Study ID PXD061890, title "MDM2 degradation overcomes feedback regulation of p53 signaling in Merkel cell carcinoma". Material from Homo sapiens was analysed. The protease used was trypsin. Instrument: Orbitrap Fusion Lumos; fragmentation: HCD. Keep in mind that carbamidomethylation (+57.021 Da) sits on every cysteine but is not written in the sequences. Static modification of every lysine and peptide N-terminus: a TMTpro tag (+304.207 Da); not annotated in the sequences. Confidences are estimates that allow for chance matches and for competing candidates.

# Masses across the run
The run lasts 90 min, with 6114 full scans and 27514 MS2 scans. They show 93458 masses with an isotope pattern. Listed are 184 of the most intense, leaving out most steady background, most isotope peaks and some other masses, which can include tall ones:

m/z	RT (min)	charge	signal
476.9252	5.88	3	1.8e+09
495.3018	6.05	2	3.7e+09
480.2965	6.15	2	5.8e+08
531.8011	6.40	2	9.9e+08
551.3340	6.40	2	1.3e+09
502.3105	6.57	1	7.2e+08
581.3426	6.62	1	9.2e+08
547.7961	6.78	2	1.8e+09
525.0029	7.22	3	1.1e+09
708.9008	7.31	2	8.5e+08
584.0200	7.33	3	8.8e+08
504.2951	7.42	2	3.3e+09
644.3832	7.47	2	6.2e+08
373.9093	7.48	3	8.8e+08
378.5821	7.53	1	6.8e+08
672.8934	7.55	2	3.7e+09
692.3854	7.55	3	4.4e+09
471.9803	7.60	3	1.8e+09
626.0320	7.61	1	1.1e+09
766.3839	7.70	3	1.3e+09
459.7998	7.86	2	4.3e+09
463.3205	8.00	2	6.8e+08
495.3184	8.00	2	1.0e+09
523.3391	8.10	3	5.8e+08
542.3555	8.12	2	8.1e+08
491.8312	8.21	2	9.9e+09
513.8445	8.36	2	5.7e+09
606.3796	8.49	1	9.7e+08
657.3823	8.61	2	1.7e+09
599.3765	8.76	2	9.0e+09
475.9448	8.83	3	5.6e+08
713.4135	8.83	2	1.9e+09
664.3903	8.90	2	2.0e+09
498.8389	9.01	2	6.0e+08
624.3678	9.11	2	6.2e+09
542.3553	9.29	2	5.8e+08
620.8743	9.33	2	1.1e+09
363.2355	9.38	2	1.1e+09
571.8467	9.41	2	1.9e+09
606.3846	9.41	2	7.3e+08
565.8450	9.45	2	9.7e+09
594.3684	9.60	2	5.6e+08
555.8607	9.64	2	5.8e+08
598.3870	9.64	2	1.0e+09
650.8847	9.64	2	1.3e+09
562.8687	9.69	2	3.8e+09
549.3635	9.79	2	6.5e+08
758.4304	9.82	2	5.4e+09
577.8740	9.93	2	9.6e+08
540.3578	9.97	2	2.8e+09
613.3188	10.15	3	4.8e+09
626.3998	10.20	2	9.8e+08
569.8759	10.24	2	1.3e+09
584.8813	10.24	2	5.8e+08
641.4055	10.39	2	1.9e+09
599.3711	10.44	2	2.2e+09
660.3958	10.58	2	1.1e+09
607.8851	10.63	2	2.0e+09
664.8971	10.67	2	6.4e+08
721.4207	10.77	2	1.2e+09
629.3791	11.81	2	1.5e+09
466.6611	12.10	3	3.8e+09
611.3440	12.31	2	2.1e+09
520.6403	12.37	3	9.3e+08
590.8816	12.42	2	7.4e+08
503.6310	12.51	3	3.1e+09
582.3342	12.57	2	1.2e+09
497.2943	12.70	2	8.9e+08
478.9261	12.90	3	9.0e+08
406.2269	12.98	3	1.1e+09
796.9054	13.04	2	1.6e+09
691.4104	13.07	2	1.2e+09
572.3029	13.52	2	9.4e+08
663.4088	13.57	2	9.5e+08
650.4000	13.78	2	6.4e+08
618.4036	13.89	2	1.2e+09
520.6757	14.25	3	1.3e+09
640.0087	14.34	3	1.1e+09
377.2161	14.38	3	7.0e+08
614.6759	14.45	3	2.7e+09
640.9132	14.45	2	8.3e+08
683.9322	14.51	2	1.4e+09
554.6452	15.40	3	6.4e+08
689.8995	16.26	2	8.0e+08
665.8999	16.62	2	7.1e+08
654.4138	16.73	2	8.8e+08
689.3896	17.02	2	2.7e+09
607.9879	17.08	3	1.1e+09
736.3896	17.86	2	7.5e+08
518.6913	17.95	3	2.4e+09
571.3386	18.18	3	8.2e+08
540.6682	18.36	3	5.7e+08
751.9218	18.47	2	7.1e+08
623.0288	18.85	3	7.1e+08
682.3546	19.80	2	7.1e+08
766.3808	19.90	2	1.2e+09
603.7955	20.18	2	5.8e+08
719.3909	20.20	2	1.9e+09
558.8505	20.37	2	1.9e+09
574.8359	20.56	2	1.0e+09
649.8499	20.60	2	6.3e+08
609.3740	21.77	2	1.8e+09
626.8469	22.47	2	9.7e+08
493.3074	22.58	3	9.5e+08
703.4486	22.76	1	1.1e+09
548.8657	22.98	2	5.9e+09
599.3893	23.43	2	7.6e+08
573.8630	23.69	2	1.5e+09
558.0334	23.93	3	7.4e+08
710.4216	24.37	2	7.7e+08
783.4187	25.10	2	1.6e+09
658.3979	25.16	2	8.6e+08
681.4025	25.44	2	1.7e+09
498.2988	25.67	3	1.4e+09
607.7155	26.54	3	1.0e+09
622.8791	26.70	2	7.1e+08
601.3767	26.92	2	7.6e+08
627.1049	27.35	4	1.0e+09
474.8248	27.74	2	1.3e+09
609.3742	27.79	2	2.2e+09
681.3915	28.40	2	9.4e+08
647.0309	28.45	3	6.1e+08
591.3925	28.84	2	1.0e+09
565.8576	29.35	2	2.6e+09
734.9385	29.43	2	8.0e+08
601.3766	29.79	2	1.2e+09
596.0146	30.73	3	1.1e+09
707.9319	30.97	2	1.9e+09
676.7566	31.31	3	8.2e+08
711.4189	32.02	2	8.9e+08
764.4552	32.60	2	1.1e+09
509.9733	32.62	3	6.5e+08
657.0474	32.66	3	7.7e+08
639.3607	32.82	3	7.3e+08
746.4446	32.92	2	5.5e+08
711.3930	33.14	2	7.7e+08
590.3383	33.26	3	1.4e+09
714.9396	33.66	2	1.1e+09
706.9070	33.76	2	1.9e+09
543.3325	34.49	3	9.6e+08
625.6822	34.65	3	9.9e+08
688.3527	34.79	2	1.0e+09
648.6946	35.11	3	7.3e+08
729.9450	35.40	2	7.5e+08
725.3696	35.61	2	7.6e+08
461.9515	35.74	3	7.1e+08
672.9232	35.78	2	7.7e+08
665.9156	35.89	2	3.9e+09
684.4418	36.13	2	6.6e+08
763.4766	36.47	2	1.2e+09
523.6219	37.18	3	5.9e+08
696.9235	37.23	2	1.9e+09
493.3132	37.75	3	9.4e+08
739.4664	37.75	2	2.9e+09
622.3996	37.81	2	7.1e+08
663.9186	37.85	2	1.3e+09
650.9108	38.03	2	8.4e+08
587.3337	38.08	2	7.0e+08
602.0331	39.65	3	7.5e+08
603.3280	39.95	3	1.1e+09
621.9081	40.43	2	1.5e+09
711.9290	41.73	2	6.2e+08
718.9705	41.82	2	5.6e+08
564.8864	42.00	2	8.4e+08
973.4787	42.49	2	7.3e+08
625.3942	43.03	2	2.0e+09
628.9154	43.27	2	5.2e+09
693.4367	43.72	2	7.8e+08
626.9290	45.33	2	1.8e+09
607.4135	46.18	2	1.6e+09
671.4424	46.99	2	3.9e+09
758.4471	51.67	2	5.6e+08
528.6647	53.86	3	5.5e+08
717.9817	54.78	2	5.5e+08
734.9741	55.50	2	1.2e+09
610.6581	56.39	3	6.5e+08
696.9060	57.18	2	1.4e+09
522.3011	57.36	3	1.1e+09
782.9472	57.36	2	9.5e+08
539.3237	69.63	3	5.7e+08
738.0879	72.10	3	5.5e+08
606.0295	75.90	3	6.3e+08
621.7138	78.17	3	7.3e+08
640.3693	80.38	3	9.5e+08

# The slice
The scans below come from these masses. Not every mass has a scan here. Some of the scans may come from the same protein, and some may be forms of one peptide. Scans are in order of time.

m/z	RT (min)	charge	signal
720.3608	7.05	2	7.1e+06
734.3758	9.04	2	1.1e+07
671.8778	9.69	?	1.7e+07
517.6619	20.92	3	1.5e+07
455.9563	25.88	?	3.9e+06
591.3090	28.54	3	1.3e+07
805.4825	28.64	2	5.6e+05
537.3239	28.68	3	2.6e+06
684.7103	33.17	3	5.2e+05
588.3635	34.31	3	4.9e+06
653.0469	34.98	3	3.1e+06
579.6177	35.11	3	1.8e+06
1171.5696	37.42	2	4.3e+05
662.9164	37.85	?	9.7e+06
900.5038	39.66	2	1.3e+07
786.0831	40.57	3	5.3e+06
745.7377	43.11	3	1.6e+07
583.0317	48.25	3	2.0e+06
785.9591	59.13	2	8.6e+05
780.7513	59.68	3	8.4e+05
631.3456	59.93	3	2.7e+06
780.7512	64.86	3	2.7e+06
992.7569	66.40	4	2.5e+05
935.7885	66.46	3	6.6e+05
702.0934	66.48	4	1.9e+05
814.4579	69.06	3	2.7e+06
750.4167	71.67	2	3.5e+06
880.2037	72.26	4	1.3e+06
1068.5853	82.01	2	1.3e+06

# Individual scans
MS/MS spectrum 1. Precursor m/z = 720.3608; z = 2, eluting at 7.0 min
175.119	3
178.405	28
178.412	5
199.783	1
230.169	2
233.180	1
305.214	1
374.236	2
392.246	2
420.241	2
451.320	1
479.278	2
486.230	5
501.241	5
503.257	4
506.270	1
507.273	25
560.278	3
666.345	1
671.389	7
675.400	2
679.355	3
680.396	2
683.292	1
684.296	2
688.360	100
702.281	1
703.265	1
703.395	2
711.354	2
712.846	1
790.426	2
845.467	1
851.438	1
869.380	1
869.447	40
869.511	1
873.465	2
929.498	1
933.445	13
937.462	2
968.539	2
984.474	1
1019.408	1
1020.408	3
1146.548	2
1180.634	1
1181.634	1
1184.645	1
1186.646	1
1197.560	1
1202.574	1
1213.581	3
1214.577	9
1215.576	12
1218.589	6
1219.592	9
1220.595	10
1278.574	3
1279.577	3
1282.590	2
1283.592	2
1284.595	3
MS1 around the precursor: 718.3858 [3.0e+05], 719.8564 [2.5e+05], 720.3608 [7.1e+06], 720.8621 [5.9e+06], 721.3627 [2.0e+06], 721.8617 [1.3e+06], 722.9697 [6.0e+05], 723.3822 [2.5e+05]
Marked peaks: 175.119 (y1 +R), 503.257 (y5), 933.445 (y9), 392.246 (b1 +S), 507.273 (b2 +D), 703.395 (b4 +PV), 790.426 (b5 +S), 937.462 (b6 +M[+15.9949]), 486.230 (y5-NH3), 869.447 (y9-CH4SO), 984.474 (y10-CH4SO), 873.465 (b6-CH4SO), 479.278 (a2), 675.400 (a4), 688.360 (prec-CH4SO 2+), 711.354 (prec-H2O 2+), 305.214 (cleaved tag)
Plausible peptides:
- SDPVSM[+15.9949]PGSSR [99%]
Protein: BCAS3 microtubule associated cell migration factor (BCAS3, Q9H6U6)

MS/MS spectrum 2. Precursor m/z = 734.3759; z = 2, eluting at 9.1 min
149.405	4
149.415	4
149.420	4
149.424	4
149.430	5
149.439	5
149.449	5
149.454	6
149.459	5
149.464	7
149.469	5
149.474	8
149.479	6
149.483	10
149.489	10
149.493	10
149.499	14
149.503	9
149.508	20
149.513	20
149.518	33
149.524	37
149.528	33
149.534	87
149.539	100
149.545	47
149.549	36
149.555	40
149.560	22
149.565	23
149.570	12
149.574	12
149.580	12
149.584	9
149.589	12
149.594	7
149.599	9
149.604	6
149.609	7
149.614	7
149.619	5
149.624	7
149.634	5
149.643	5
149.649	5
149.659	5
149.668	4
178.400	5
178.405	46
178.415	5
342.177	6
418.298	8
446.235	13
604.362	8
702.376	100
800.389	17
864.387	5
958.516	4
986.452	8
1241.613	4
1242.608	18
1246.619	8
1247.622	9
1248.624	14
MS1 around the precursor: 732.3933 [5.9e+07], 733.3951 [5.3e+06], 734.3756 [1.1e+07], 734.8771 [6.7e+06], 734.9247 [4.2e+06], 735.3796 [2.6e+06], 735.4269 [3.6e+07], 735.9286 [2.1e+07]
Marked peaks: 446.235 (y4), 864.387 (y8), 418.298 (b1 +L), 604.362 (b3 +AD), 342.177 (y3-NH3), 800.389 (y8-CH4SO), 986.452 (y10-CH4SO), 958.516 (b7-CH4SO), 702.376 (prec-CH4SO 2+)
Plausible peptides:
- LADAM[+15.9949]AESPSR [90%]
Protein: BCAS3 microtubule associated cell migration factor (BCAS3, Q9H6U6)

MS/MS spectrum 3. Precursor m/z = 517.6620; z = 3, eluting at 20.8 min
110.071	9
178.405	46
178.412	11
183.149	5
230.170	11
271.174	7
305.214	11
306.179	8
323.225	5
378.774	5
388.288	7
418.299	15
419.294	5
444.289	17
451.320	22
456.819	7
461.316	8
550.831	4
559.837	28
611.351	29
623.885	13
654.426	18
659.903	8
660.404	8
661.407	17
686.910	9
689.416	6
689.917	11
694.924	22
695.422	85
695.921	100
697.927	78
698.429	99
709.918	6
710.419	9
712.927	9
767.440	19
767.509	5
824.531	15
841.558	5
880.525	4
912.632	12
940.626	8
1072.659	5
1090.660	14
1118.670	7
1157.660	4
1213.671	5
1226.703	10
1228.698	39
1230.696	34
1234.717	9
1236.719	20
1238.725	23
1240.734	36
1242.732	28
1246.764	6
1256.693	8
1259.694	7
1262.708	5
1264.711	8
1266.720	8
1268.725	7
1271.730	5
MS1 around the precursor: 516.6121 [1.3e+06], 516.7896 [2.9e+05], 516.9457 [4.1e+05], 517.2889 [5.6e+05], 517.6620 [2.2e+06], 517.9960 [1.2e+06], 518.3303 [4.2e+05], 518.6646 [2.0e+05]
Marked peaks: 451.320 (y1 +K), 611.351 (y2 +C), 306.179 (y2 2+), 710.419 (y3 +V), 767.440 (y4 +G), 880.525 (y5 +L), 1090.660 (y7 +PL), 461.316 (b1 +R), 841.558 (b5), 940.626 (b6 +V), 550.831 (b7 2+ +C), 271.174 (b2-NH3 2+), 654.426 (b3-NH3), 767.509 (b4-NH3), 824.531 (b5-NH3), 912.632 (a6), 305.214 (cleaved tag)
Plausible peptides:
- RPLLGVCK [99%]
Protein: BCAS3 microtubule associated cell migration factor (BCAS3, Q9H6U6)

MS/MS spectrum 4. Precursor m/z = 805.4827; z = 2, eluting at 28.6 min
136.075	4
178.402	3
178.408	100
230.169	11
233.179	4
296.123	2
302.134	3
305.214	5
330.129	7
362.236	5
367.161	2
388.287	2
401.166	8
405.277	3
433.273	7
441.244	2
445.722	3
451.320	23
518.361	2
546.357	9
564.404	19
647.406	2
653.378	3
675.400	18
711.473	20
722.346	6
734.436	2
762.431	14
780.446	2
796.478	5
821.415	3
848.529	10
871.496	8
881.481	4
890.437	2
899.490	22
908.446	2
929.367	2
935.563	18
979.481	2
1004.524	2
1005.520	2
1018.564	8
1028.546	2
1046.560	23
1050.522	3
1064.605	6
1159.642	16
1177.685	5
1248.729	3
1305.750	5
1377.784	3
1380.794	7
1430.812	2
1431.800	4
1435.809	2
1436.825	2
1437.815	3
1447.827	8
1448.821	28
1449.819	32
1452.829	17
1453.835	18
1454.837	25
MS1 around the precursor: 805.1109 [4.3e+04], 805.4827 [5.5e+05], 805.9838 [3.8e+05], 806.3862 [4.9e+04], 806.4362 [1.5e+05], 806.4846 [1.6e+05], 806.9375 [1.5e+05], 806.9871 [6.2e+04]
Marked peaks: 451.320 (y1 +K), 564.404 (y2 +L), 711.473 (y3 +F), 848.529 (y4 +H), 935.563 (y5 +S), 1064.605 (y6 +E), 1177.685 (y7 +L), 1248.729 (y8 +A), 362.236 (b1 +G), 433.273 (b2 +A), 546.357 (b3 +L), 675.400 (b4 +E), 762.431 (b5 +S), 899.490 (b6 +H), 1046.560 (b7 +F), 1159.642 (b8 +L), 881.481 (b6-H2O), 441.244 (b6-H2O 2+), 1028.546 (b7-H2O), 405.277 (a2), 518.361 (a3), 647.406 (a4), 734.436 (a5), 871.496 (a6), 1018.564 (a7), 796.478 (prec-H2O 2+), 305.214 (cleaved tag)
Plausible peptides:
- GALESHFLK [99%]
Protein: POU domain, class 3, transcription factor 1 (POU3F1, Q03052) (or a close relative)

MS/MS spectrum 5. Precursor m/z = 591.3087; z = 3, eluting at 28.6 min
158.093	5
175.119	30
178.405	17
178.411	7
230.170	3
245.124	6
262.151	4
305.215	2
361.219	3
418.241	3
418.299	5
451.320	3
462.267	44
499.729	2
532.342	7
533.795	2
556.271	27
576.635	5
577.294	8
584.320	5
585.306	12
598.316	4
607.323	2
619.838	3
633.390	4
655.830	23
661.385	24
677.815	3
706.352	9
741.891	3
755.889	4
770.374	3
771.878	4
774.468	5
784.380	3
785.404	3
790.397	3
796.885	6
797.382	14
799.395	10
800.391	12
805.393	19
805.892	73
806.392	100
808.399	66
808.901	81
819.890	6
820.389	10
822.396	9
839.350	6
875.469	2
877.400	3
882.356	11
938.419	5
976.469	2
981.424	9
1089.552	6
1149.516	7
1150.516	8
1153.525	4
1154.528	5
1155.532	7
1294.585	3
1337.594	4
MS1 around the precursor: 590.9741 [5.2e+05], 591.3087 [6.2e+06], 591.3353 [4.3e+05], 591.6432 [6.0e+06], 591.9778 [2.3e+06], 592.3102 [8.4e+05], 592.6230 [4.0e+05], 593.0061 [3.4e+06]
Marked peaks: none
Plausible peptides: unidentified

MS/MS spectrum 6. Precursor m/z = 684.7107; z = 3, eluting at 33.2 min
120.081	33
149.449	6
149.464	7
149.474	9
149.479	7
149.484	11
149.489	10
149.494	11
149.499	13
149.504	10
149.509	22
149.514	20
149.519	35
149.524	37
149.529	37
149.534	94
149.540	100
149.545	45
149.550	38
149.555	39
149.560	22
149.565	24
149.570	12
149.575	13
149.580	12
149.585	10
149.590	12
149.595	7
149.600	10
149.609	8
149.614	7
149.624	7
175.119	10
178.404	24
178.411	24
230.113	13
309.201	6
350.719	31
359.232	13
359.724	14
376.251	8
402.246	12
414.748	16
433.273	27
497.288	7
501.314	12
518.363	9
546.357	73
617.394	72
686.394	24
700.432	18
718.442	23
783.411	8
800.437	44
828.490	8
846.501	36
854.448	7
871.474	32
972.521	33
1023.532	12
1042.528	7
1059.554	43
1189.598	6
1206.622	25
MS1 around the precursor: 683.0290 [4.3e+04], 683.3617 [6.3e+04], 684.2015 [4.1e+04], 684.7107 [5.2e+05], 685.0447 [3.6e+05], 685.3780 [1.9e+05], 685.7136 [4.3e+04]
Marked peaks: 175.119 (y1 +R), 402.246 (y3 +NL), 501.314 (y4 +V), 686.394 (y6 +GQ), 800.437 (y7 +N), 871.474 (y8 +A), 972.521 (y9 +T), 1059.554 (y10 +S), 1206.622 (y11 +F), 376.251 (b1 +A), 433.273 (b2 +G), 546.357 (b3 +I), 617.394 (b4 +A), 718.442 (b5 +T), 846.501 (b6 +Q), 783.411 (y7-NH3), 854.448 (y8-NH3), 1042.528 (y10-NH3), 1189.598 (y11-NH3), 700.432 (b5-H2O), 828.490 (b6-H2O), 518.363 (a3), 120.081 (Imm-F)
Plausible peptides:
- AGIATQFSTANGQVNLR [99%]
Protein: Zinc finger protein 148 (ZNF148, Q9UQR1)

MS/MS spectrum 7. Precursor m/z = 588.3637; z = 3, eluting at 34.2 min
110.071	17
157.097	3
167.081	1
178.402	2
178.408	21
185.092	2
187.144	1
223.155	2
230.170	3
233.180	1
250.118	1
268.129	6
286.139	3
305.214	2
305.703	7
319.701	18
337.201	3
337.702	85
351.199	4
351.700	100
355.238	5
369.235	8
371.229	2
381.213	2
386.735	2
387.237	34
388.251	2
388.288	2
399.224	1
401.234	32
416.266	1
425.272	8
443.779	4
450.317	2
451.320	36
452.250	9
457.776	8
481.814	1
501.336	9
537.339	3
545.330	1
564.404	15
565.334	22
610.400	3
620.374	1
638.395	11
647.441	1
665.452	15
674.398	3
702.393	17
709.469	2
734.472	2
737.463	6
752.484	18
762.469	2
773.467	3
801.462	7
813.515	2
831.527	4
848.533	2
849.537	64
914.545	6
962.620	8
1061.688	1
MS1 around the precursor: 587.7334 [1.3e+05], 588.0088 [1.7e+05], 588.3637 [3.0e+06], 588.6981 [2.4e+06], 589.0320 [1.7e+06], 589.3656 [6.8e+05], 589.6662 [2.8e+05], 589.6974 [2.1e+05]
Marked peaks: 451.320 (y1 +K), 564.404 (y2 +I), 665.452 (y3 +T), 752.484 (y4 +S), 849.537 (y5 +P), 425.272 (y5 2+), 962.620 (y6 +L), 481.814 (y6 2+), 1061.688 (y7 +V), 452.250 (b1 +M[+15.9949]), 565.334 (b2 +L), 702.393 (b3 +H), 351.700 (b3 2+), 801.462 (b4 +V), 401.234 (b4 2+), 914.545 (b5 +L), 457.776 (b5 2+), 647.441 (y3-H2O), 734.472 (y4-H2O), 831.527 (y5-H2O), 416.266 (y5-H2O 2+), 501.336 (b2-CH4SO), 638.395 (b3-CH4SO), 737.463 (b4-CH4SO), 537.339 (a2), 674.398 (a3), 773.467 (a4), 157.097 (PS-CO internal), 167.081 (PS-H2O internal), 185.092 (PS internal), 268.129 (PST-H2O internal), 286.139 (PST internal), 399.224 (LPST internal), 110.071 (Imm-H), 305.214 (cleaved tag)
Plausible peptides:
- M[+15.9949]LHVLPSTIK [99%]
Protein: Probable RNA-binding protein 19 (RBM19, Q9Y4C8)

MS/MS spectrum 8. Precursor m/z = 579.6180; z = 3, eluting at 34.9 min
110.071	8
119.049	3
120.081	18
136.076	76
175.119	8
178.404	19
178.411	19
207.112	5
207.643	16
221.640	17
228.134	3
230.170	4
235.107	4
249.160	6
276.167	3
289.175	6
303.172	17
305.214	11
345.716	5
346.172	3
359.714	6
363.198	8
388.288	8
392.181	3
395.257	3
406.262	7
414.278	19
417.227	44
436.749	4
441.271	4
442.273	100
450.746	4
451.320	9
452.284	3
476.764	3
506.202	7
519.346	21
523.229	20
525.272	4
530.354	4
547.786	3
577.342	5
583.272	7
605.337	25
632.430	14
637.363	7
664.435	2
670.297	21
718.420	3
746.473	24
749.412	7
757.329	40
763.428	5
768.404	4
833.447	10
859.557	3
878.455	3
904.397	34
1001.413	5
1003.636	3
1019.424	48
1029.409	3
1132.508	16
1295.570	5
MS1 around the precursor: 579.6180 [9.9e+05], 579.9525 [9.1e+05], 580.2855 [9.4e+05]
Marked peaks: 175.119 (y1 +R), 276.167 (y2 +T), 363.198 (y3 +S), 523.229 (y4 +C), 670.297 (y5 +F), 757.329 (y6 +S), 904.397 (y7 +F), 1019.424 (y8 +D), 1132.508 (y9 +L), 1295.570 (y10 +Y), 442.273 (b1 +H), 221.640 (b1 2+), 605.337 (b2 +Y), 303.172 (b2 2+), 718.420 (b3 +L), 359.714 (b3 2+), 833.447 (b4 +D), 417.227 (b4 2+), 346.172 (y3-NH3), 506.202 (y4-NH3), 1001.413 (y8-H2O), 525.272 (b6-H2O 2+), 414.278 (a1), 577.342 (a2), 207.112 (FS-CO internal), 235.107 (FS internal), 392.181 (YLD internal), 110.071 (Imm-H), 120.081 (Imm-F), 136.076 (Imm-Y), 305.214 (cleaved tag)
Plausible peptides:
- HYLDFSFCSTR [99%]
Protein: tRNA endonuclease ANKZF1 (ANKZF1, Q9H8Y5)

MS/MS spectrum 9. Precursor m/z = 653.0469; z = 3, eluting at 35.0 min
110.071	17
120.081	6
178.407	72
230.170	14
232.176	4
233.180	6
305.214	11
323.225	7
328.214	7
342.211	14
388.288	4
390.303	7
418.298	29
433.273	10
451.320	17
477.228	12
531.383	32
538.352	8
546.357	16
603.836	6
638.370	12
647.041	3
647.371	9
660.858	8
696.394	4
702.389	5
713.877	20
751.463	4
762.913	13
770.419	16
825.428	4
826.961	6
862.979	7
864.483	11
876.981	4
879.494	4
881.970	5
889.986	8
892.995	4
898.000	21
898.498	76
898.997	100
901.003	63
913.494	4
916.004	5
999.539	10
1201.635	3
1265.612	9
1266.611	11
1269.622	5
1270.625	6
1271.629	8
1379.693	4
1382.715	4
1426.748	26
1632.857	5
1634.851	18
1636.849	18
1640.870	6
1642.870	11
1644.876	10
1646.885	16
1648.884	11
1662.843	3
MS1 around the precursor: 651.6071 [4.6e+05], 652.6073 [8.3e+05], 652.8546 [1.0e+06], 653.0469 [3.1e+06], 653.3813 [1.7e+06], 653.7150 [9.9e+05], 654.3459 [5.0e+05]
Marked peaks: 451.320 (y1 +K), 538.352 (y2 +S), 751.463 (y4 +NV), 999.539 (y6 +PE[+21.9819]), 1201.635 (y8 +TT), 1426.748 (y10 +PQ), 713.877 (y10 2+), 770.419 (y11 2+ +L), 418.298 (b1 +L), 531.383 (b2 +L), 390.303 (a1), 647.041 (prec-H2O 3+), 647.371 (prec-NH3 3+), 305.214 (cleaved tag)
Plausible peptides:
- LLPQTTPENVSK with a sodium ion in place of a proton (+21.982 Da) (unlocalised) [90%]
Protein: [F-actin]-monooxygenase MICAL3 (MICAL3, Q7RTP6)

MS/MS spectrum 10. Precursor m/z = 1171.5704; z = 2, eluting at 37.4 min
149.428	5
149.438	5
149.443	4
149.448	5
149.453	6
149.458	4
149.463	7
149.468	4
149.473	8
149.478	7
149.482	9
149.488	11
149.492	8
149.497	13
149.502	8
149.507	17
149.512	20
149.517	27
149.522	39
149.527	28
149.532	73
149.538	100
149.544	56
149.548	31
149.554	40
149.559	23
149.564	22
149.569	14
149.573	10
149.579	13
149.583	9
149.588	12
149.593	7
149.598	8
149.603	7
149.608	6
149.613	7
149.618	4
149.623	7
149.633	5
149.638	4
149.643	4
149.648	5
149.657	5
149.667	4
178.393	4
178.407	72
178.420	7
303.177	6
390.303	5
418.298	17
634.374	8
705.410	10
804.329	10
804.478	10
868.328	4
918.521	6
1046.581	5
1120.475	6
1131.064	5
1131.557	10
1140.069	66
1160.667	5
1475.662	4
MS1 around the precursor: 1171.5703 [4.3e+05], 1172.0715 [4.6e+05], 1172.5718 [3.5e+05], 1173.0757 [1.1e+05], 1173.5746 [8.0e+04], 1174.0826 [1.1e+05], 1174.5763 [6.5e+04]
Marked peaks: 303.177 (y2 +QR), 868.328 (y6), 418.298 (b1 +I), 634.374 (b3 +SE), 705.410 (b4 +A), 804.478 (b5 +V), 918.521 (b6 +N), 1046.581 (b7 +Q), 804.329 (y6-CH4SO), 390.303 (a1)
Plausible peptides:
- ISEAVNQISLDECM[+15.9949]EQR [90%]
Protein: Putative ATP-dependent RNA helicase DHX57 (DHX57, Q6P158)

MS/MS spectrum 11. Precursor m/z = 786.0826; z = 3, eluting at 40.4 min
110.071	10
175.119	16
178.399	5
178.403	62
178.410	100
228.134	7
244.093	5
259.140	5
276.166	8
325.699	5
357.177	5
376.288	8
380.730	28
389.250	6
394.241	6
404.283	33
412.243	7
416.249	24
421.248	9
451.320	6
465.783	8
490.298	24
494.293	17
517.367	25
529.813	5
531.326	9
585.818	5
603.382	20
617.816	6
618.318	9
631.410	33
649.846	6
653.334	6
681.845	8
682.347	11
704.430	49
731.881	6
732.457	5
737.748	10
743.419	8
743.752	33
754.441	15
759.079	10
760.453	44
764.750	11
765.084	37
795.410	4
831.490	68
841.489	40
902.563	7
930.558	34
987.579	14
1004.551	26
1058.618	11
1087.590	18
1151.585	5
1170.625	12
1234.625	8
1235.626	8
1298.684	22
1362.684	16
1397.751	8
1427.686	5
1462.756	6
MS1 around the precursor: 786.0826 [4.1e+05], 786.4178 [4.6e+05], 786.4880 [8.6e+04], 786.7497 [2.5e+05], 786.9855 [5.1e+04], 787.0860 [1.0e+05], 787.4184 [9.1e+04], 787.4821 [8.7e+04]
Marked peaks: 175.119 (y1 +R), 276.166 (y2 +T), 389.250 (y3 +L), 490.298 (y4 +T), 603.382 (y5 +I), 704.430 (y6 +T), 841.489 (y7 +H), 421.248 (y7 2+), 1004.551 (y8 +Y), 1151.585 (y9 +M[+15.9949]), 404.283 (b1 +V), 517.367 (b2 +L), 631.410 (b3 +N), 760.453 (b4 +E), 831.490 (b5 +A), 930.558 (b6 +V), 987.579 (b7 +G), 1058.618 (b8 +A), 259.140 (y2-NH3), 412.243 (y7-H2O 2+), 1087.590 (y9-CH4SO), 1234.625 (y10-CH4SO), 1362.684 (y12-CH4SO), 743.419 (b4-NH3), 376.288 (a1), 732.457 (a4), 902.563 (a6), 764.750 (prec-CH4SO 3+), 228.134 (LN internal), 244.093 (NE internal), 357.177 (LNE internal), 110.071 (Imm-H), 1235.626 (y10-CH4SO iso1)
Plausible peptides:
- VLNEAVGAM[+15.9949]M[+15.9949]YHTITLTR [99%]
Protein: C-terminal-binding protein 2 (CTBP2, P56545)

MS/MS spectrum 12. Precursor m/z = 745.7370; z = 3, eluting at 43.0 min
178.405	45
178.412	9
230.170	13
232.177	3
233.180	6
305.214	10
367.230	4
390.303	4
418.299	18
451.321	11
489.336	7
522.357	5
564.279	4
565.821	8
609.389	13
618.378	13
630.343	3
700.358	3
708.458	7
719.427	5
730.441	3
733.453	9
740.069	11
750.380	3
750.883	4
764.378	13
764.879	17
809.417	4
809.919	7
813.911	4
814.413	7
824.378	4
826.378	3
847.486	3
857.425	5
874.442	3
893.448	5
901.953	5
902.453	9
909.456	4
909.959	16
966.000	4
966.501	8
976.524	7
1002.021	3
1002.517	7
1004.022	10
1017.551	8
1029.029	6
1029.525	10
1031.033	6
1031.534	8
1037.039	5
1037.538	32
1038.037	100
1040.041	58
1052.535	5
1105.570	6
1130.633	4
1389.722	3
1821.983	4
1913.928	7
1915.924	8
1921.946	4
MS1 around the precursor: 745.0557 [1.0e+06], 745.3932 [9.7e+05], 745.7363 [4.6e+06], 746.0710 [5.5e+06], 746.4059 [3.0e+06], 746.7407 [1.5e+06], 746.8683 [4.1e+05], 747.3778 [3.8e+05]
Marked peaks: 451.321 (y1 +K), 522.357 (y2 +A), 609.389 (y3 +S), 708.458 (y4 +V), 1017.551 (y7 +SAE[+21.9819]), 1130.633 (y8 +I), 565.821 (y8 2+), 630.343 (y9 2+ +E), 809.417 (y12 2+ +TQE), 909.456 (y14 2+ +AE), 418.299 (b1 +L), 489.336 (b2 +A), 618.378 (b3 +E), 719.427 (b4 +T), 847.486 (b5 +Q), 976.524 (b6 +E), 1105.570 (b7 +E), 750.380 (y11-NH3 2+), 390.303 (a1), 740.069 (prec-NH3 3+), 305.214 (cleaved tag), 750.883 (y11-NH3 2+ iso1)
Plausible peptides:
- LAETQEEISAEVSAK, carrying a sodium ion in place of a proton (+21.982 Da) at an undetermined site [90%]
Protein: Putative RNA-binding protein Luc7-like 1 (LUC7L, Q9NQ29)

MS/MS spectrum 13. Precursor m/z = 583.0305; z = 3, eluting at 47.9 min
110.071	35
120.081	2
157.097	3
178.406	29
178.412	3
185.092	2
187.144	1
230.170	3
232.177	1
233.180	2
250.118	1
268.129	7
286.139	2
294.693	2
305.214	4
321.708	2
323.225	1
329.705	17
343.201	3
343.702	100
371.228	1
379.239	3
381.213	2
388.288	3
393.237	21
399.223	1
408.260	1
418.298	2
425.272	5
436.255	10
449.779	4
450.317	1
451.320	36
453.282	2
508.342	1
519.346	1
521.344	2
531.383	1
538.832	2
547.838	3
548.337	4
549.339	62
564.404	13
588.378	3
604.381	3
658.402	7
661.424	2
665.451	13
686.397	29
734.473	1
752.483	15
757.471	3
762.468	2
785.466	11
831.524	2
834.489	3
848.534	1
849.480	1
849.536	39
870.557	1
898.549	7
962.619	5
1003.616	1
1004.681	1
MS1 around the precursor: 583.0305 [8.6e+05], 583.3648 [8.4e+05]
Relative to scan 7, the neutral mass is about 16.00 Da lighter. Shared peaks include that scan's y1, y2, y3, y4, y5, y5 2+ and y6. Moved by the same mass, divided by the ion's charge: that scan's b1 to 436.255, b2 to 549.339, b3 to 686.397, b3 2+ to 343.702, b4 to 785.466.
Marked peaks: 451.320 (y1 +K), 564.404 (y2 +I), 665.451 (y3 +T), 752.483 (y4 +S), 849.536 (y5 +P), 425.272 (y5 2+), 962.619 (y6 +L), 436.255 (b1 +M), 549.339 (b2 +L), 686.397 (b3 +H), 343.702 (b3 2+), 785.466 (b4 +V), 393.237 (b4 2+), 898.549 (b5 +L), 449.779 (b5 2+), 734.473 (y4-H2O), 831.524 (y5-H2O), 408.260 (a1), 521.344 (a2), 658.402 (a3), 757.471 (a4), 870.557 (a5), 157.097 (PS-CO internal), 185.092 (PS internal), 268.129 (PST-H2O internal), 286.139 (PST internal), 399.223 (LPST internal), 110.071 (Imm-H), 305.214 (cleaved tag)
Plausible peptides:
- MLHVLPSTIK [99%]
Protein: Probable RNA-binding protein 19 (RBM19, Q9Y4C8)

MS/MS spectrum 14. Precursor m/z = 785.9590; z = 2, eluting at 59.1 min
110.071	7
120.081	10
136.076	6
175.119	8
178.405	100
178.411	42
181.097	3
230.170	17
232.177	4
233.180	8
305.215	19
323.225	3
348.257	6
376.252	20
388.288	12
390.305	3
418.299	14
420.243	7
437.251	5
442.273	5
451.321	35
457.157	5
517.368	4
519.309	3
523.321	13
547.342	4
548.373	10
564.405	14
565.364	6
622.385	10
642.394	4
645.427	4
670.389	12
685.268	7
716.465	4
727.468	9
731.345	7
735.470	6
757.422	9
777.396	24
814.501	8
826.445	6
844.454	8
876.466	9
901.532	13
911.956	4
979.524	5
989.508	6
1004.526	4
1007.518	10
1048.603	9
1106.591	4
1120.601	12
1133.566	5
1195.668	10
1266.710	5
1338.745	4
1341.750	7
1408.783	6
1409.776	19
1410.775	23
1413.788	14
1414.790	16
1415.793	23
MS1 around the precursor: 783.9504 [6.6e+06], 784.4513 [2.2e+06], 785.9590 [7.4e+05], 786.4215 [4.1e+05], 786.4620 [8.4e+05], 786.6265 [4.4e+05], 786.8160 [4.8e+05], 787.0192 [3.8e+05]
Marked peaks: 451.321 (y1 +K), 564.405 (y2 +L), 727.468 (y3 +Y), 814.501 (y4 +S), 901.532 (y5 +S), 1048.603 (y6 +F), 1195.668 (y7 +F), 376.252 (b1 +A), 523.321 (b2 +F), 670.389 (b3 +F), 757.422 (b4 +S), 844.454 (b5 +S), 1007.518 (b6 +Y), 1120.601 (b7 +L), 826.445 (b5-H2O), 989.508 (b6-H2O), 348.257 (a1), 642.394 (a3), 979.524 (a6), 120.081 (Imm-F), 136.076 (Imm-Y), 305.215 (cleaved tag)
Plausible peptides:
- AFFSSYLK [99%]
Protein: Sulfhydryl oxidase 2 (QSOX2, Q6ZRP7)

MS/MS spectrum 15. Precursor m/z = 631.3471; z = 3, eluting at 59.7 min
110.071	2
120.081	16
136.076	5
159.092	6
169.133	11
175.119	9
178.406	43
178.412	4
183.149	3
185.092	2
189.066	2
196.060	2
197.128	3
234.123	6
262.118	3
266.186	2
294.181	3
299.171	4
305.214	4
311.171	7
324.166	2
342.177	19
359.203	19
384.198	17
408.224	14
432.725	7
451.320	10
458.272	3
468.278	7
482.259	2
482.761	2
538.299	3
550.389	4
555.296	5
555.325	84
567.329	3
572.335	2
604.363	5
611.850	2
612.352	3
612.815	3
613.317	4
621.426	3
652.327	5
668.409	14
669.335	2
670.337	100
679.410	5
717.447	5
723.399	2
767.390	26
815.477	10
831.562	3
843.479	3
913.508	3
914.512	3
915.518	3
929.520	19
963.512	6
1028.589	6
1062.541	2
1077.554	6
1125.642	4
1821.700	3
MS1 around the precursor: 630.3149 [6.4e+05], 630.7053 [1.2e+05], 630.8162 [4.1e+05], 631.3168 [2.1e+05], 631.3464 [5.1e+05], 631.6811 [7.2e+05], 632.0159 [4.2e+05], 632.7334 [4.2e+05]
Marked peaks: 175.119 (y1 +R), 359.203 (y3 +PS), 458.272 (y4 +V), 555.325 (y5 +P), 668.409 (y6 +L), 815.477 (y7 +F), 929.520 (y8 +N), 1028.589 (y9 +V), 1125.642 (y10 +P), 611.850 (y11 2+ +P), 468.278 (b1 +Y), 670.337 (b3 +SD), 767.390 (b4 +P), 963.512 (b6 +PV), 1077.554 (b7 +N), 342.177 (y3-NH3), 538.299 (y5-NH3), 652.327 (b3-H2O), 169.133 (PV-CO internal), 185.092 (PS internal), 197.128 (PV internal), 234.123 (NF-CO internal), 262.118 (NF internal), 294.181 (PPV internal), 311.171 (PVN internal), 408.224 (PPVN internal), 555.296 (PPVNF internal), 120.081 (Imm-F), 136.076 (Imm-Y), 305.214 (cleaved tag)
Plausible peptides:
- YSDPPVNFLPVPSR [99%]
Protein: Putative ATP-dependent RNA helicase DHX57 (DHX57, Q6P158)

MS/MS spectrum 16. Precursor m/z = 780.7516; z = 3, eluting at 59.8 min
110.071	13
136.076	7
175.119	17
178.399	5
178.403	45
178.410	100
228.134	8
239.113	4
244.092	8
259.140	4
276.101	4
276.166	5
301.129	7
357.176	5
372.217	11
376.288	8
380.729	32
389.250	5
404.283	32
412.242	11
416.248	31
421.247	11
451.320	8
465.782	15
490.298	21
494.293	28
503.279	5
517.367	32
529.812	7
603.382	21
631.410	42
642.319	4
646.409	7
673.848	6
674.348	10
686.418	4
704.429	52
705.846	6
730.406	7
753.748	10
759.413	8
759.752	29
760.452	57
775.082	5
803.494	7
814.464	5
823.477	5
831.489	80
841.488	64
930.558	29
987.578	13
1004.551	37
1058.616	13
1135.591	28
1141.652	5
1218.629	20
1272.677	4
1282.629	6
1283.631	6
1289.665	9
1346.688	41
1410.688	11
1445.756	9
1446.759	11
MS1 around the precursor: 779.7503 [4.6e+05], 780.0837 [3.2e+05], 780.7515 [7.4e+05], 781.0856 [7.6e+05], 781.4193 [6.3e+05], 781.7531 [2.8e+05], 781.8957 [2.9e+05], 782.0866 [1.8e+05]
Against scan 11, this peptide measures about 15.99 Da lighter. Shared peaks include that scan's y2, y3, y4, y5, y6, y7, y7 2+ and y8. Shifted by that mass: that scan's y9 to 1135.591.
Marked peaks: 175.119 (y1 +R), 276.166 (y2 +T), 389.250 (y3 +L), 490.298 (y4 +T), 603.382 (y5 +I), 704.429 (y6 +T), 841.488 (y7 +H), 421.247 (y7 2+), 1004.551 (y8 +Y), 1135.591 (y9 +M), 1282.629 (y10 +M[+15.9949]), 1410.688 (y12 +GA), 705.846 (y12 2+), 404.283 (b1 +V), 517.367 (b2 +L), 631.410 (b3 +N), 760.452 (b4 +E), 831.489 (b5 +A), 930.558 (b6 +V), 987.578 (b7 +G), 1058.616 (b8 +A), 259.140 (y2-NH3), 686.418 (y6-H2O), 823.477 (y7-H2O), 412.242 (y7-H2O 2+), 1218.629 (y10-CH4SO), 1289.665 (y11-CH4SO), 1346.688 (y12-CH4SO), 673.848 (y12-CH4SO 2+), 1445.756 (y13-CH4SO), 814.464 (b5-NH3), 1141.652 (b9-CH4SO), 376.288 (a1), 803.494 (a5), 759.413 (prec-CH4SO 3+), 775.082 (prec-NH3 3+), 228.134 (LN internal), 239.113 (HT internal), 244.092 (NE internal), 276.101 (GAM[+15.9949] internal), 301.129 (YH internal), 357.176 (LNE internal), 110.071 (Imm-H), 136.076 (Imm-Y), 1283.631 (y10 iso1), 1446.759 (y13-CH4SO iso1)
Plausible peptides:
- VLNEAVGAM[+15.9949]MYHTITLTR [98%]
Protein: C-terminal-binding protein 2 (CTBP2, P56545)

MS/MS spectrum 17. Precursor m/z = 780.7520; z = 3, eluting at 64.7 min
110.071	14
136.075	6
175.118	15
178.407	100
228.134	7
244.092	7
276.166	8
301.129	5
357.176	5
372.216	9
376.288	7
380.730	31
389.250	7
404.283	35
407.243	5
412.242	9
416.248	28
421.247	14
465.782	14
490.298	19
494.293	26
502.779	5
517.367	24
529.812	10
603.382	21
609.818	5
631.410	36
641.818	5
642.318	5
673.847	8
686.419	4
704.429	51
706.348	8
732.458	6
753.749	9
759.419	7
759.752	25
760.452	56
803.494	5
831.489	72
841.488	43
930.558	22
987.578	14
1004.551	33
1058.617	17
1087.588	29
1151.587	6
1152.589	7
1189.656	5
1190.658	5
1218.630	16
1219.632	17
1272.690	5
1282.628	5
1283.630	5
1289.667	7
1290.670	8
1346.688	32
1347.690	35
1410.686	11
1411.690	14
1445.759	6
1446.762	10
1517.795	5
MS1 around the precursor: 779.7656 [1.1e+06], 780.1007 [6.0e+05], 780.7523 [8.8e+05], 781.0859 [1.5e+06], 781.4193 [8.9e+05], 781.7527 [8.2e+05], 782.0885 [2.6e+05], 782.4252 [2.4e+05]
Same precursor as scan 16, but 5 min later. A modification may sit on another residue here, which would move the fragments between the two sites. Recurring here: that scan's y4, y5, y6, y7, y7 2+, y8, y10 and y12.
Marked peaks: 175.118 (y1 +R), 276.166 (y2 +T), 389.250 (y3 +L), 490.298 (y4 +T), 603.382 (y5 +I), 704.429 (y6 +T), 841.488 (y7 +H), 421.247 (y7 2+), 1004.551 (y8 +Y), 502.779 (y8 2+), 1151.587 (y9 +M[+15.9949]), 1282.628 (y10 +M), 641.818 (y10 2+), 1410.686 (y12 +GA), 404.283 (b1 +V), 517.367 (b2 +L), 631.410 (b3 +N), 760.452 (b4 +E), 831.489 (b5 +A), 930.558 (b6 +V), 987.578 (b7 +G), 1058.617 (b8 +A), 1189.656 (b9 +M), 686.419 (y6-H2O), 412.242 (y7-H2O 2+), 1087.588 (y9-CH4SO), 1218.630 (y10-CH4SO), 609.818 (y10-CH4SO 2+), 1289.667 (y11-CH4SO), 1346.688 (y12-CH4SO), 1445.759 (y13-CH4SO), 1272.690 (b10-CH4SO), 376.288 (a1), 732.458 (a4), 803.494 (a5), 759.419 (prec-CH4SO 3+), 228.134 (LN internal), 244.092 (NE internal), 301.129 (YH internal), 357.176 (LNE internal), 110.071 (Imm-H), 136.075 (Imm-Y), 642.318 (y10 2+ iso1), 1152.589 (y9 iso1), 1190.658 (b9 iso1), 1219.632 (y10-CH4SO iso1), 1283.630 (y10 iso1), 1290.670 (y11-CH4SO iso1), 1347.690 (y12-CH4SO iso1), 1411.690 (y12 iso1), 1446.762 (y13-CH4SO iso1)
Plausible peptides:
- VLNEAVGAMM[+15.9949]YHTITLTR [98%]
Protein: C-terminal-binding protein 2 (CTBP2, P56545)

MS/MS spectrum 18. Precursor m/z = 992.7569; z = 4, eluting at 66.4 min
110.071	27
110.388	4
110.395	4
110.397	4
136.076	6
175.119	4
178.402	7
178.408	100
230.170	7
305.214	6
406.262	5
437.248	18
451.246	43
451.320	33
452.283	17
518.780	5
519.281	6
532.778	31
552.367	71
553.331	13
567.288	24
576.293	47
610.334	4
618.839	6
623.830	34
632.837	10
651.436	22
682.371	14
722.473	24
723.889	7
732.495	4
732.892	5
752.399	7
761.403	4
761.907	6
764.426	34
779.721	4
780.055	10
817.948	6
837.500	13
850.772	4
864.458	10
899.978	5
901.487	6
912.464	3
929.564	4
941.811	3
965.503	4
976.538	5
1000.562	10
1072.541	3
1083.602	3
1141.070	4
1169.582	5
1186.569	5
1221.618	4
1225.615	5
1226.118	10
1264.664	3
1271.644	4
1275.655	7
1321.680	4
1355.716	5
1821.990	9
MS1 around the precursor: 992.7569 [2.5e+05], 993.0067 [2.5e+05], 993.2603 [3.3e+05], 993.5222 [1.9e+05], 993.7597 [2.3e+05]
Marked peaks: 451.320 (y1 +K), 552.367 (y2 +T), 651.436 (y3 +V), 722.473 (y4 +A), 837.500 (y5 +D), 1000.562 (y6 +Y), 406.262 (b1 +T), 553.331 (b2 +F), 764.426 (b4 +PN), 901.487 (b5 +H), 451.246 (b5 2+), 532.778 (b6 2+ +Y), 576.293 (b7 2+ +S), 1264.664 (b8 +I), 632.837 (b8 2+), 682.371 (b9 2+ +V), 732.892 (b10 2+ +T), 761.403 (b11 2+ +G), 817.948 (b12 2+ +L), 779.721 (b18 3+), 1225.615 (b19 2+ +I), 1083.602 (y7-CH4SO), 1355.716 (y10-CH4SO), 567.288 (b7-H2O 2+), 623.830 (b8-H2O 2+), 723.889 (b10-H2O 2+), 752.399 (b11-H2O 2+), 110.071 (Imm-H), 136.076 (Imm-Y), 305.214 (cleaved tag), 761.907 (b11 2+ iso1), 1226.118 (b19 2+ iso1)
Plausible peptides:
- TFPNHYSIVTGLYEESHGIVANSM[+15.9949]YDAVTK [99%]
Protein: Bis(5'-adenosyl)-triphosphatase ENPP4 (ENPP4, Q9Y6X5)

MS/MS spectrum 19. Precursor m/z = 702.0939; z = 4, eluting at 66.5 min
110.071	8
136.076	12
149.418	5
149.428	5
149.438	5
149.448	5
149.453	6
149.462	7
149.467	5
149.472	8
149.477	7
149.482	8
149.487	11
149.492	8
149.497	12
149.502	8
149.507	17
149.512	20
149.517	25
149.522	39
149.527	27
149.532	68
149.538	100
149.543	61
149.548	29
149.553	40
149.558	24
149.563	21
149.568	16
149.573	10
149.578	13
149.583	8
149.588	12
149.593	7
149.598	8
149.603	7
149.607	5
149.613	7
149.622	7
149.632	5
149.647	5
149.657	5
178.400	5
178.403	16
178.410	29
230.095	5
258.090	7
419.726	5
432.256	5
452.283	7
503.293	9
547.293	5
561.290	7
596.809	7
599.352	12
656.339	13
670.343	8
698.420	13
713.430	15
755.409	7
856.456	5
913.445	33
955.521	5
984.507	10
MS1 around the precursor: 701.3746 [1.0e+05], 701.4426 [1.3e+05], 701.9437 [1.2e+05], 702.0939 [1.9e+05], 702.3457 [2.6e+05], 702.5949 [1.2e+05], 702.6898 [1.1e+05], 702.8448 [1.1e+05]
Marked peaks: 432.256 (y4), 503.293 (y5 +A), 713.430 (y7 +PI), 670.343 (y13 2+), 452.283 (b1 +F), 599.352 (b2 +F), 698.420 (b3 +V), 136.076 (Imm-Y)
Plausible peptides:
- FFVTSCYPCPGPNM[+15.9949]NPIALGSR [90%]
Protein: BCAS3 microtubule associated cell migration factor (BCAS3, Q9H6U6)

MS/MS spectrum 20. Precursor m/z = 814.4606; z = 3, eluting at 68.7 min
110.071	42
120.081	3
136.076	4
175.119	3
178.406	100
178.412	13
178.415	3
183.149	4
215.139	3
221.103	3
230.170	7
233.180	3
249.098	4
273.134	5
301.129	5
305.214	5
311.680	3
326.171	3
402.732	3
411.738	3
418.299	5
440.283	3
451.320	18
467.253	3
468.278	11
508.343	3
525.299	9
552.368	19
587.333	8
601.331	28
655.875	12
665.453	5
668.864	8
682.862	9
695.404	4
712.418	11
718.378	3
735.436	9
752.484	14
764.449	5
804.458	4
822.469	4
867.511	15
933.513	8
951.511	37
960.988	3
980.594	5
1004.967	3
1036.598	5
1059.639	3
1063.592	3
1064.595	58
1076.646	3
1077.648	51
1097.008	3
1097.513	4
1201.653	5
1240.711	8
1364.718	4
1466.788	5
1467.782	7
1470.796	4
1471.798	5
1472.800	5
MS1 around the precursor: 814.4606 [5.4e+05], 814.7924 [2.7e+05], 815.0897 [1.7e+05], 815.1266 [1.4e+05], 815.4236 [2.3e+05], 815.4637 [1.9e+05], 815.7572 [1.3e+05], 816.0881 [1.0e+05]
Marked peaks: 451.320 (y1 +K), 552.368 (y2 +T), 665.453 (y3 +L), 752.484 (y4 +S), 867.511 (y5 +D), 980.594 (y6 +I), 1077.648 (y7 +P), 1240.711 (y8 +Y), 468.278 (b1 +Y), 525.299 (b2 +G), 735.436 (b4 +PL), 822.469 (b5 +S), 951.511 (b6 +E), 1064.595 (b7 +L), 1201.653 (b8 +H), 601.331 (b8 2+), 1364.718 (b9 +Y), 682.862 (b9 2+), 1059.639 (y7-H2O), 804.458 (b5-H2O), 440.283 (a1), 1036.598 (a7), 215.139 (LT internal), 273.134 (HY-CO internal), 301.129 (HY internal), 326.171 (PID internal), 110.071 (Imm-H), 136.076 (Imm-Y), 305.214 (cleaved tag)
Plausible peptides:
- YGPLSELHYPIDSLTK [99%]
Protein: Probable RNA-binding protein 19 (RBM19, Q9Y4C8)

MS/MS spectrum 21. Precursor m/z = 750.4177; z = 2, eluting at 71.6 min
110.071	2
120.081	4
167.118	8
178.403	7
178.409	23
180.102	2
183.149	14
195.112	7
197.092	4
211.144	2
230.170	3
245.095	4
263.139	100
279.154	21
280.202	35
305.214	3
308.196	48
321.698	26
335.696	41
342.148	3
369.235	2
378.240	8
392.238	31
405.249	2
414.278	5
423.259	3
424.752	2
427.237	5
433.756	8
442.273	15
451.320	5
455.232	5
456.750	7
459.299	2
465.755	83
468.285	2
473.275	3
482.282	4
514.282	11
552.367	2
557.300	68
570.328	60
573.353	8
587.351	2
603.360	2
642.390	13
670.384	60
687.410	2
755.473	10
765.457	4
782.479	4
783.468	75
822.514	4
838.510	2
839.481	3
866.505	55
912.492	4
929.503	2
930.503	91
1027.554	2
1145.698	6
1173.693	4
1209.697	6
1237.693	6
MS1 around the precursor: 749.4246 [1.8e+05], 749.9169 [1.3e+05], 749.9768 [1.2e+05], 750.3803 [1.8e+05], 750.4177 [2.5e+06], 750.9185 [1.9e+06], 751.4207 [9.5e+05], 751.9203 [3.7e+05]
Marked peaks: 263.139 (y2 +PF), 473.275 (y4 +PL), 570.328 (y5 +P), 442.273 (b1 +H), 557.300 (b2 +D), 670.384 (b3 +I), 783.468 (b4 +I), 930.503 (b5 +M[+15.9949]), 465.755 (b5 2+), 1027.554 (b6 +P), 514.282 (b6 2+), 1237.693 (b8 +PL), 765.457 (b4-H2O), 866.505 (b5-CH4SO), 912.492 (b5-H2O), 456.750 (b5-H2O 2+), 1173.693 (b8-CH4SO), 414.278 (a1), 642.390 (a3), 755.473 (a4), 1209.697 (a8), 167.118 (PP-CO internal), 183.149 (PL-CO internal), 195.112 (PP internal), 211.144 (PL internal), 245.095 (M[+15.9949]P internal), 308.196 (PPL internal), 342.148 (M[+15.9949]PP internal), 405.249 (PPLP internal), 455.232 (IM[+15.9949]PP internal), 110.071 (Imm-H), 120.081 (Imm-F), 305.214 (cleaved tag)
Plausible peptides:
- HDIIM[+15.9949]PPLPF [99%]
Protein: HAUS augmin-like complex subunit 2 (HAUS2, Q9NVX0)

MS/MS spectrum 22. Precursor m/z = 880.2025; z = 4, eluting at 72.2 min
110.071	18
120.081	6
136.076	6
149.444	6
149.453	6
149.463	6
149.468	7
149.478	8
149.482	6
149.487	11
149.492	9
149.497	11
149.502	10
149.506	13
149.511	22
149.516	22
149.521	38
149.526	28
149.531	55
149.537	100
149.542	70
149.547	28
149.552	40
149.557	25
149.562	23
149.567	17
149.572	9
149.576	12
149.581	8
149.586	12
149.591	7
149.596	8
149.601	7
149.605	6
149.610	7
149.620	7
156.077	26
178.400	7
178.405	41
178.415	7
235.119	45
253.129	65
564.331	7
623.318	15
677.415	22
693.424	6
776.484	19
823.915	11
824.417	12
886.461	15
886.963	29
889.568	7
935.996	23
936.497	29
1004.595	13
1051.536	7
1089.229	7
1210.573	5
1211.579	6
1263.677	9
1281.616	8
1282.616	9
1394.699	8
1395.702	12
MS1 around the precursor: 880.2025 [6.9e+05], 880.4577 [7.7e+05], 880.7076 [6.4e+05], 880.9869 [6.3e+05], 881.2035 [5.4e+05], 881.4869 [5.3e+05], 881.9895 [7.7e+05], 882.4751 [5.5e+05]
Marked peaks: none
Plausible peptides: unassigned

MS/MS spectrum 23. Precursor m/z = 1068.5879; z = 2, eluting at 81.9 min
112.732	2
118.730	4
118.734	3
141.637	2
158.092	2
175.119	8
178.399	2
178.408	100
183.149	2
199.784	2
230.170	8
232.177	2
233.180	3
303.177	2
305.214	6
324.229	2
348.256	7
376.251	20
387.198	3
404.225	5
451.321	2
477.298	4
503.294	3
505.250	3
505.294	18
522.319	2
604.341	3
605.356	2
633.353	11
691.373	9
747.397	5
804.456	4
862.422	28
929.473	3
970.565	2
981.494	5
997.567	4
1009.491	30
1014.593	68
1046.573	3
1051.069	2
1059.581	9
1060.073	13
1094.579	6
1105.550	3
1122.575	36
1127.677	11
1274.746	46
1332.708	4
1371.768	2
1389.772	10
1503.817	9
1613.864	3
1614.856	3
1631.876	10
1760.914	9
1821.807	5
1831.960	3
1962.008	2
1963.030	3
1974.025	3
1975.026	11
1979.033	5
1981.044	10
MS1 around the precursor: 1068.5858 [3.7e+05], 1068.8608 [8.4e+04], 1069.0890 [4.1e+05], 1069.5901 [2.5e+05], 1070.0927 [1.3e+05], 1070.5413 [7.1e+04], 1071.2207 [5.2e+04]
Marked peaks: 175.119 (y1 +R), 303.177 (y3 +GA), 404.225 (y4 +T), 503.294 (y5 +V), 604.341 (y6 +T), 691.373 (y7 +S), 804.456 (y8 +L), 1014.593 (y10 +PL), 1127.677 (y11 +I), 1274.746 (y12 +F), 1389.772 (y13 +D), 1503.817 (y14 +N), 1631.876 (y15 +Q), 1760.914 (y16 +E), 376.251 (b1 +A), 505.294 (b2 +E), 633.353 (b3 +Q), 747.397 (b4 +N), 862.422 (b5 +D), 1009.491 (b6 +F), 1122.575 (b7 +I), 1332.708 (b9 +PL), 158.092 (y1-NH3), 387.198 (y4-NH3), 997.567 (y10-NH3), 1371.768 (y13-H2O), 1613.864 (y15-H2O), 1614.856 (y15-NH3), 1105.550 (b7-NH3), 348.256 (a1), 477.298 (a2), 605.356 (a3), 981.494 (a6), 1094.579 (a7), 1059.581 (prec-H2O 2+), 1060.073 (prec-NH3 2+), 324.229 (IPL internal), 305.214 (cleaved tag)
Plausible peptides:
- AEQNDFIPLLSTVTGAR [99%]
Protein: Epithelial sodium channel subunit alpha (SCNN1A, P37088)

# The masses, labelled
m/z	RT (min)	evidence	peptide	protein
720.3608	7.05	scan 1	SDPVSM[+15.9949]PGSSR	BCAS3
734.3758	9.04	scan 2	LADAM[+15.9949]AESPSR	BCAS3
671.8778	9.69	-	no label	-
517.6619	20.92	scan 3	RPLLGVCK	BCAS3
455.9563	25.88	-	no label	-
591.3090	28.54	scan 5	no label	-
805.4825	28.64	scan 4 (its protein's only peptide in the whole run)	GALESHFLK	POU3F1 (or a close relative) (rests on one peptide)
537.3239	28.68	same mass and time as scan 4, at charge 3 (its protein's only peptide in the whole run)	GALESHFLK	POU3F1 (or a close relative) (rests on one peptide)
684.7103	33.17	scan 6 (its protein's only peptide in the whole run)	AGIATQFSTANGQVNLR	ZNF148 (rests on one peptide)
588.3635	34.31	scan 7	M[+15.9949]LHVLPSTIK	RBM19
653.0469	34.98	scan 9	LLPQTTPENVSK with a sodium ion in place of a proton (+21.982 Da) (unlocalised)	MICAL3
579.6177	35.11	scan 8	HYLDFSFCSTR	ANKZF1
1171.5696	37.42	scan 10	ISEAVNQISLDECM[+15.9949]EQR	DHX57
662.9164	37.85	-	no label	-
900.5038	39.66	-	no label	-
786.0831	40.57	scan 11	VLNEAVGAM[+15.9949]M[+15.9949]YHTITLTR	CTBP2
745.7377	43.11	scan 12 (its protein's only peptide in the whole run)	LAETQEEISAEVSAK plus a sodium ion in place of a proton (+21.982 Da), site not determined	LUC7L (rests on one peptide)
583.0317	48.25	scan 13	MLHVLPSTIK	RBM19
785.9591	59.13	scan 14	AFFSSYLK	QSOX2
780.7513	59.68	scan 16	VLNEAVGAM[+15.9949]MYHTITLTR	CTBP2
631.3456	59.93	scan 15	YSDPPVNFLPVPSR	DHX57
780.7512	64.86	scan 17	VLNEAVGAMM[+15.9949]YHTITLTR	CTBP2
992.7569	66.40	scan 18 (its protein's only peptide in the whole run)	TFPNHYSIVTGLYEESHGIVANSM[+15.9949]YDAVTK	ENPP4 (rests on one peptide)
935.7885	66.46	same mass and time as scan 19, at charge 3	FFVTSCYPCPGPNM[+15.9949]NPIALGSR	BCAS3
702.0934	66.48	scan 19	FFVTSCYPCPGPNM[+15.9949]NPIALGSR	BCAS3
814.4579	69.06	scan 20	YGPLSELHYPIDSLTK	RBM19
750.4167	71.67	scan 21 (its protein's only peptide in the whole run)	HDIIM[+15.9949]PPLPF	HAUS2 (rests on one peptide)
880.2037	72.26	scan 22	no label	-
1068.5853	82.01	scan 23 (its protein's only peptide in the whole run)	AEQNDFIPLLSTVTGAR	SCNN1A (rests on one peptide)

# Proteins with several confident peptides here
- Scans 1, 2, 3 and 19: 4 peptides of BCAS3 microtubule associated cell migration factor (BCAS3, Q9H6U6). These scans cover residues 146-153, 217-238, 797-807 and 862-872 of its 928 residues.
- Scans 7, 13 and 20: 2 peptides of Probable RNA-binding protein 19 (RBM19, Q9Y4C8). These scans cover residues 425-440 and 472-481 of its 960 residues.
- Scans 10 and 15: 2 peptides of Putative ATP-dependent RNA helicase DHX57 (DHX57, Q6P158). These scans cover residues 232-248 and 432-445 of its 1386 residues.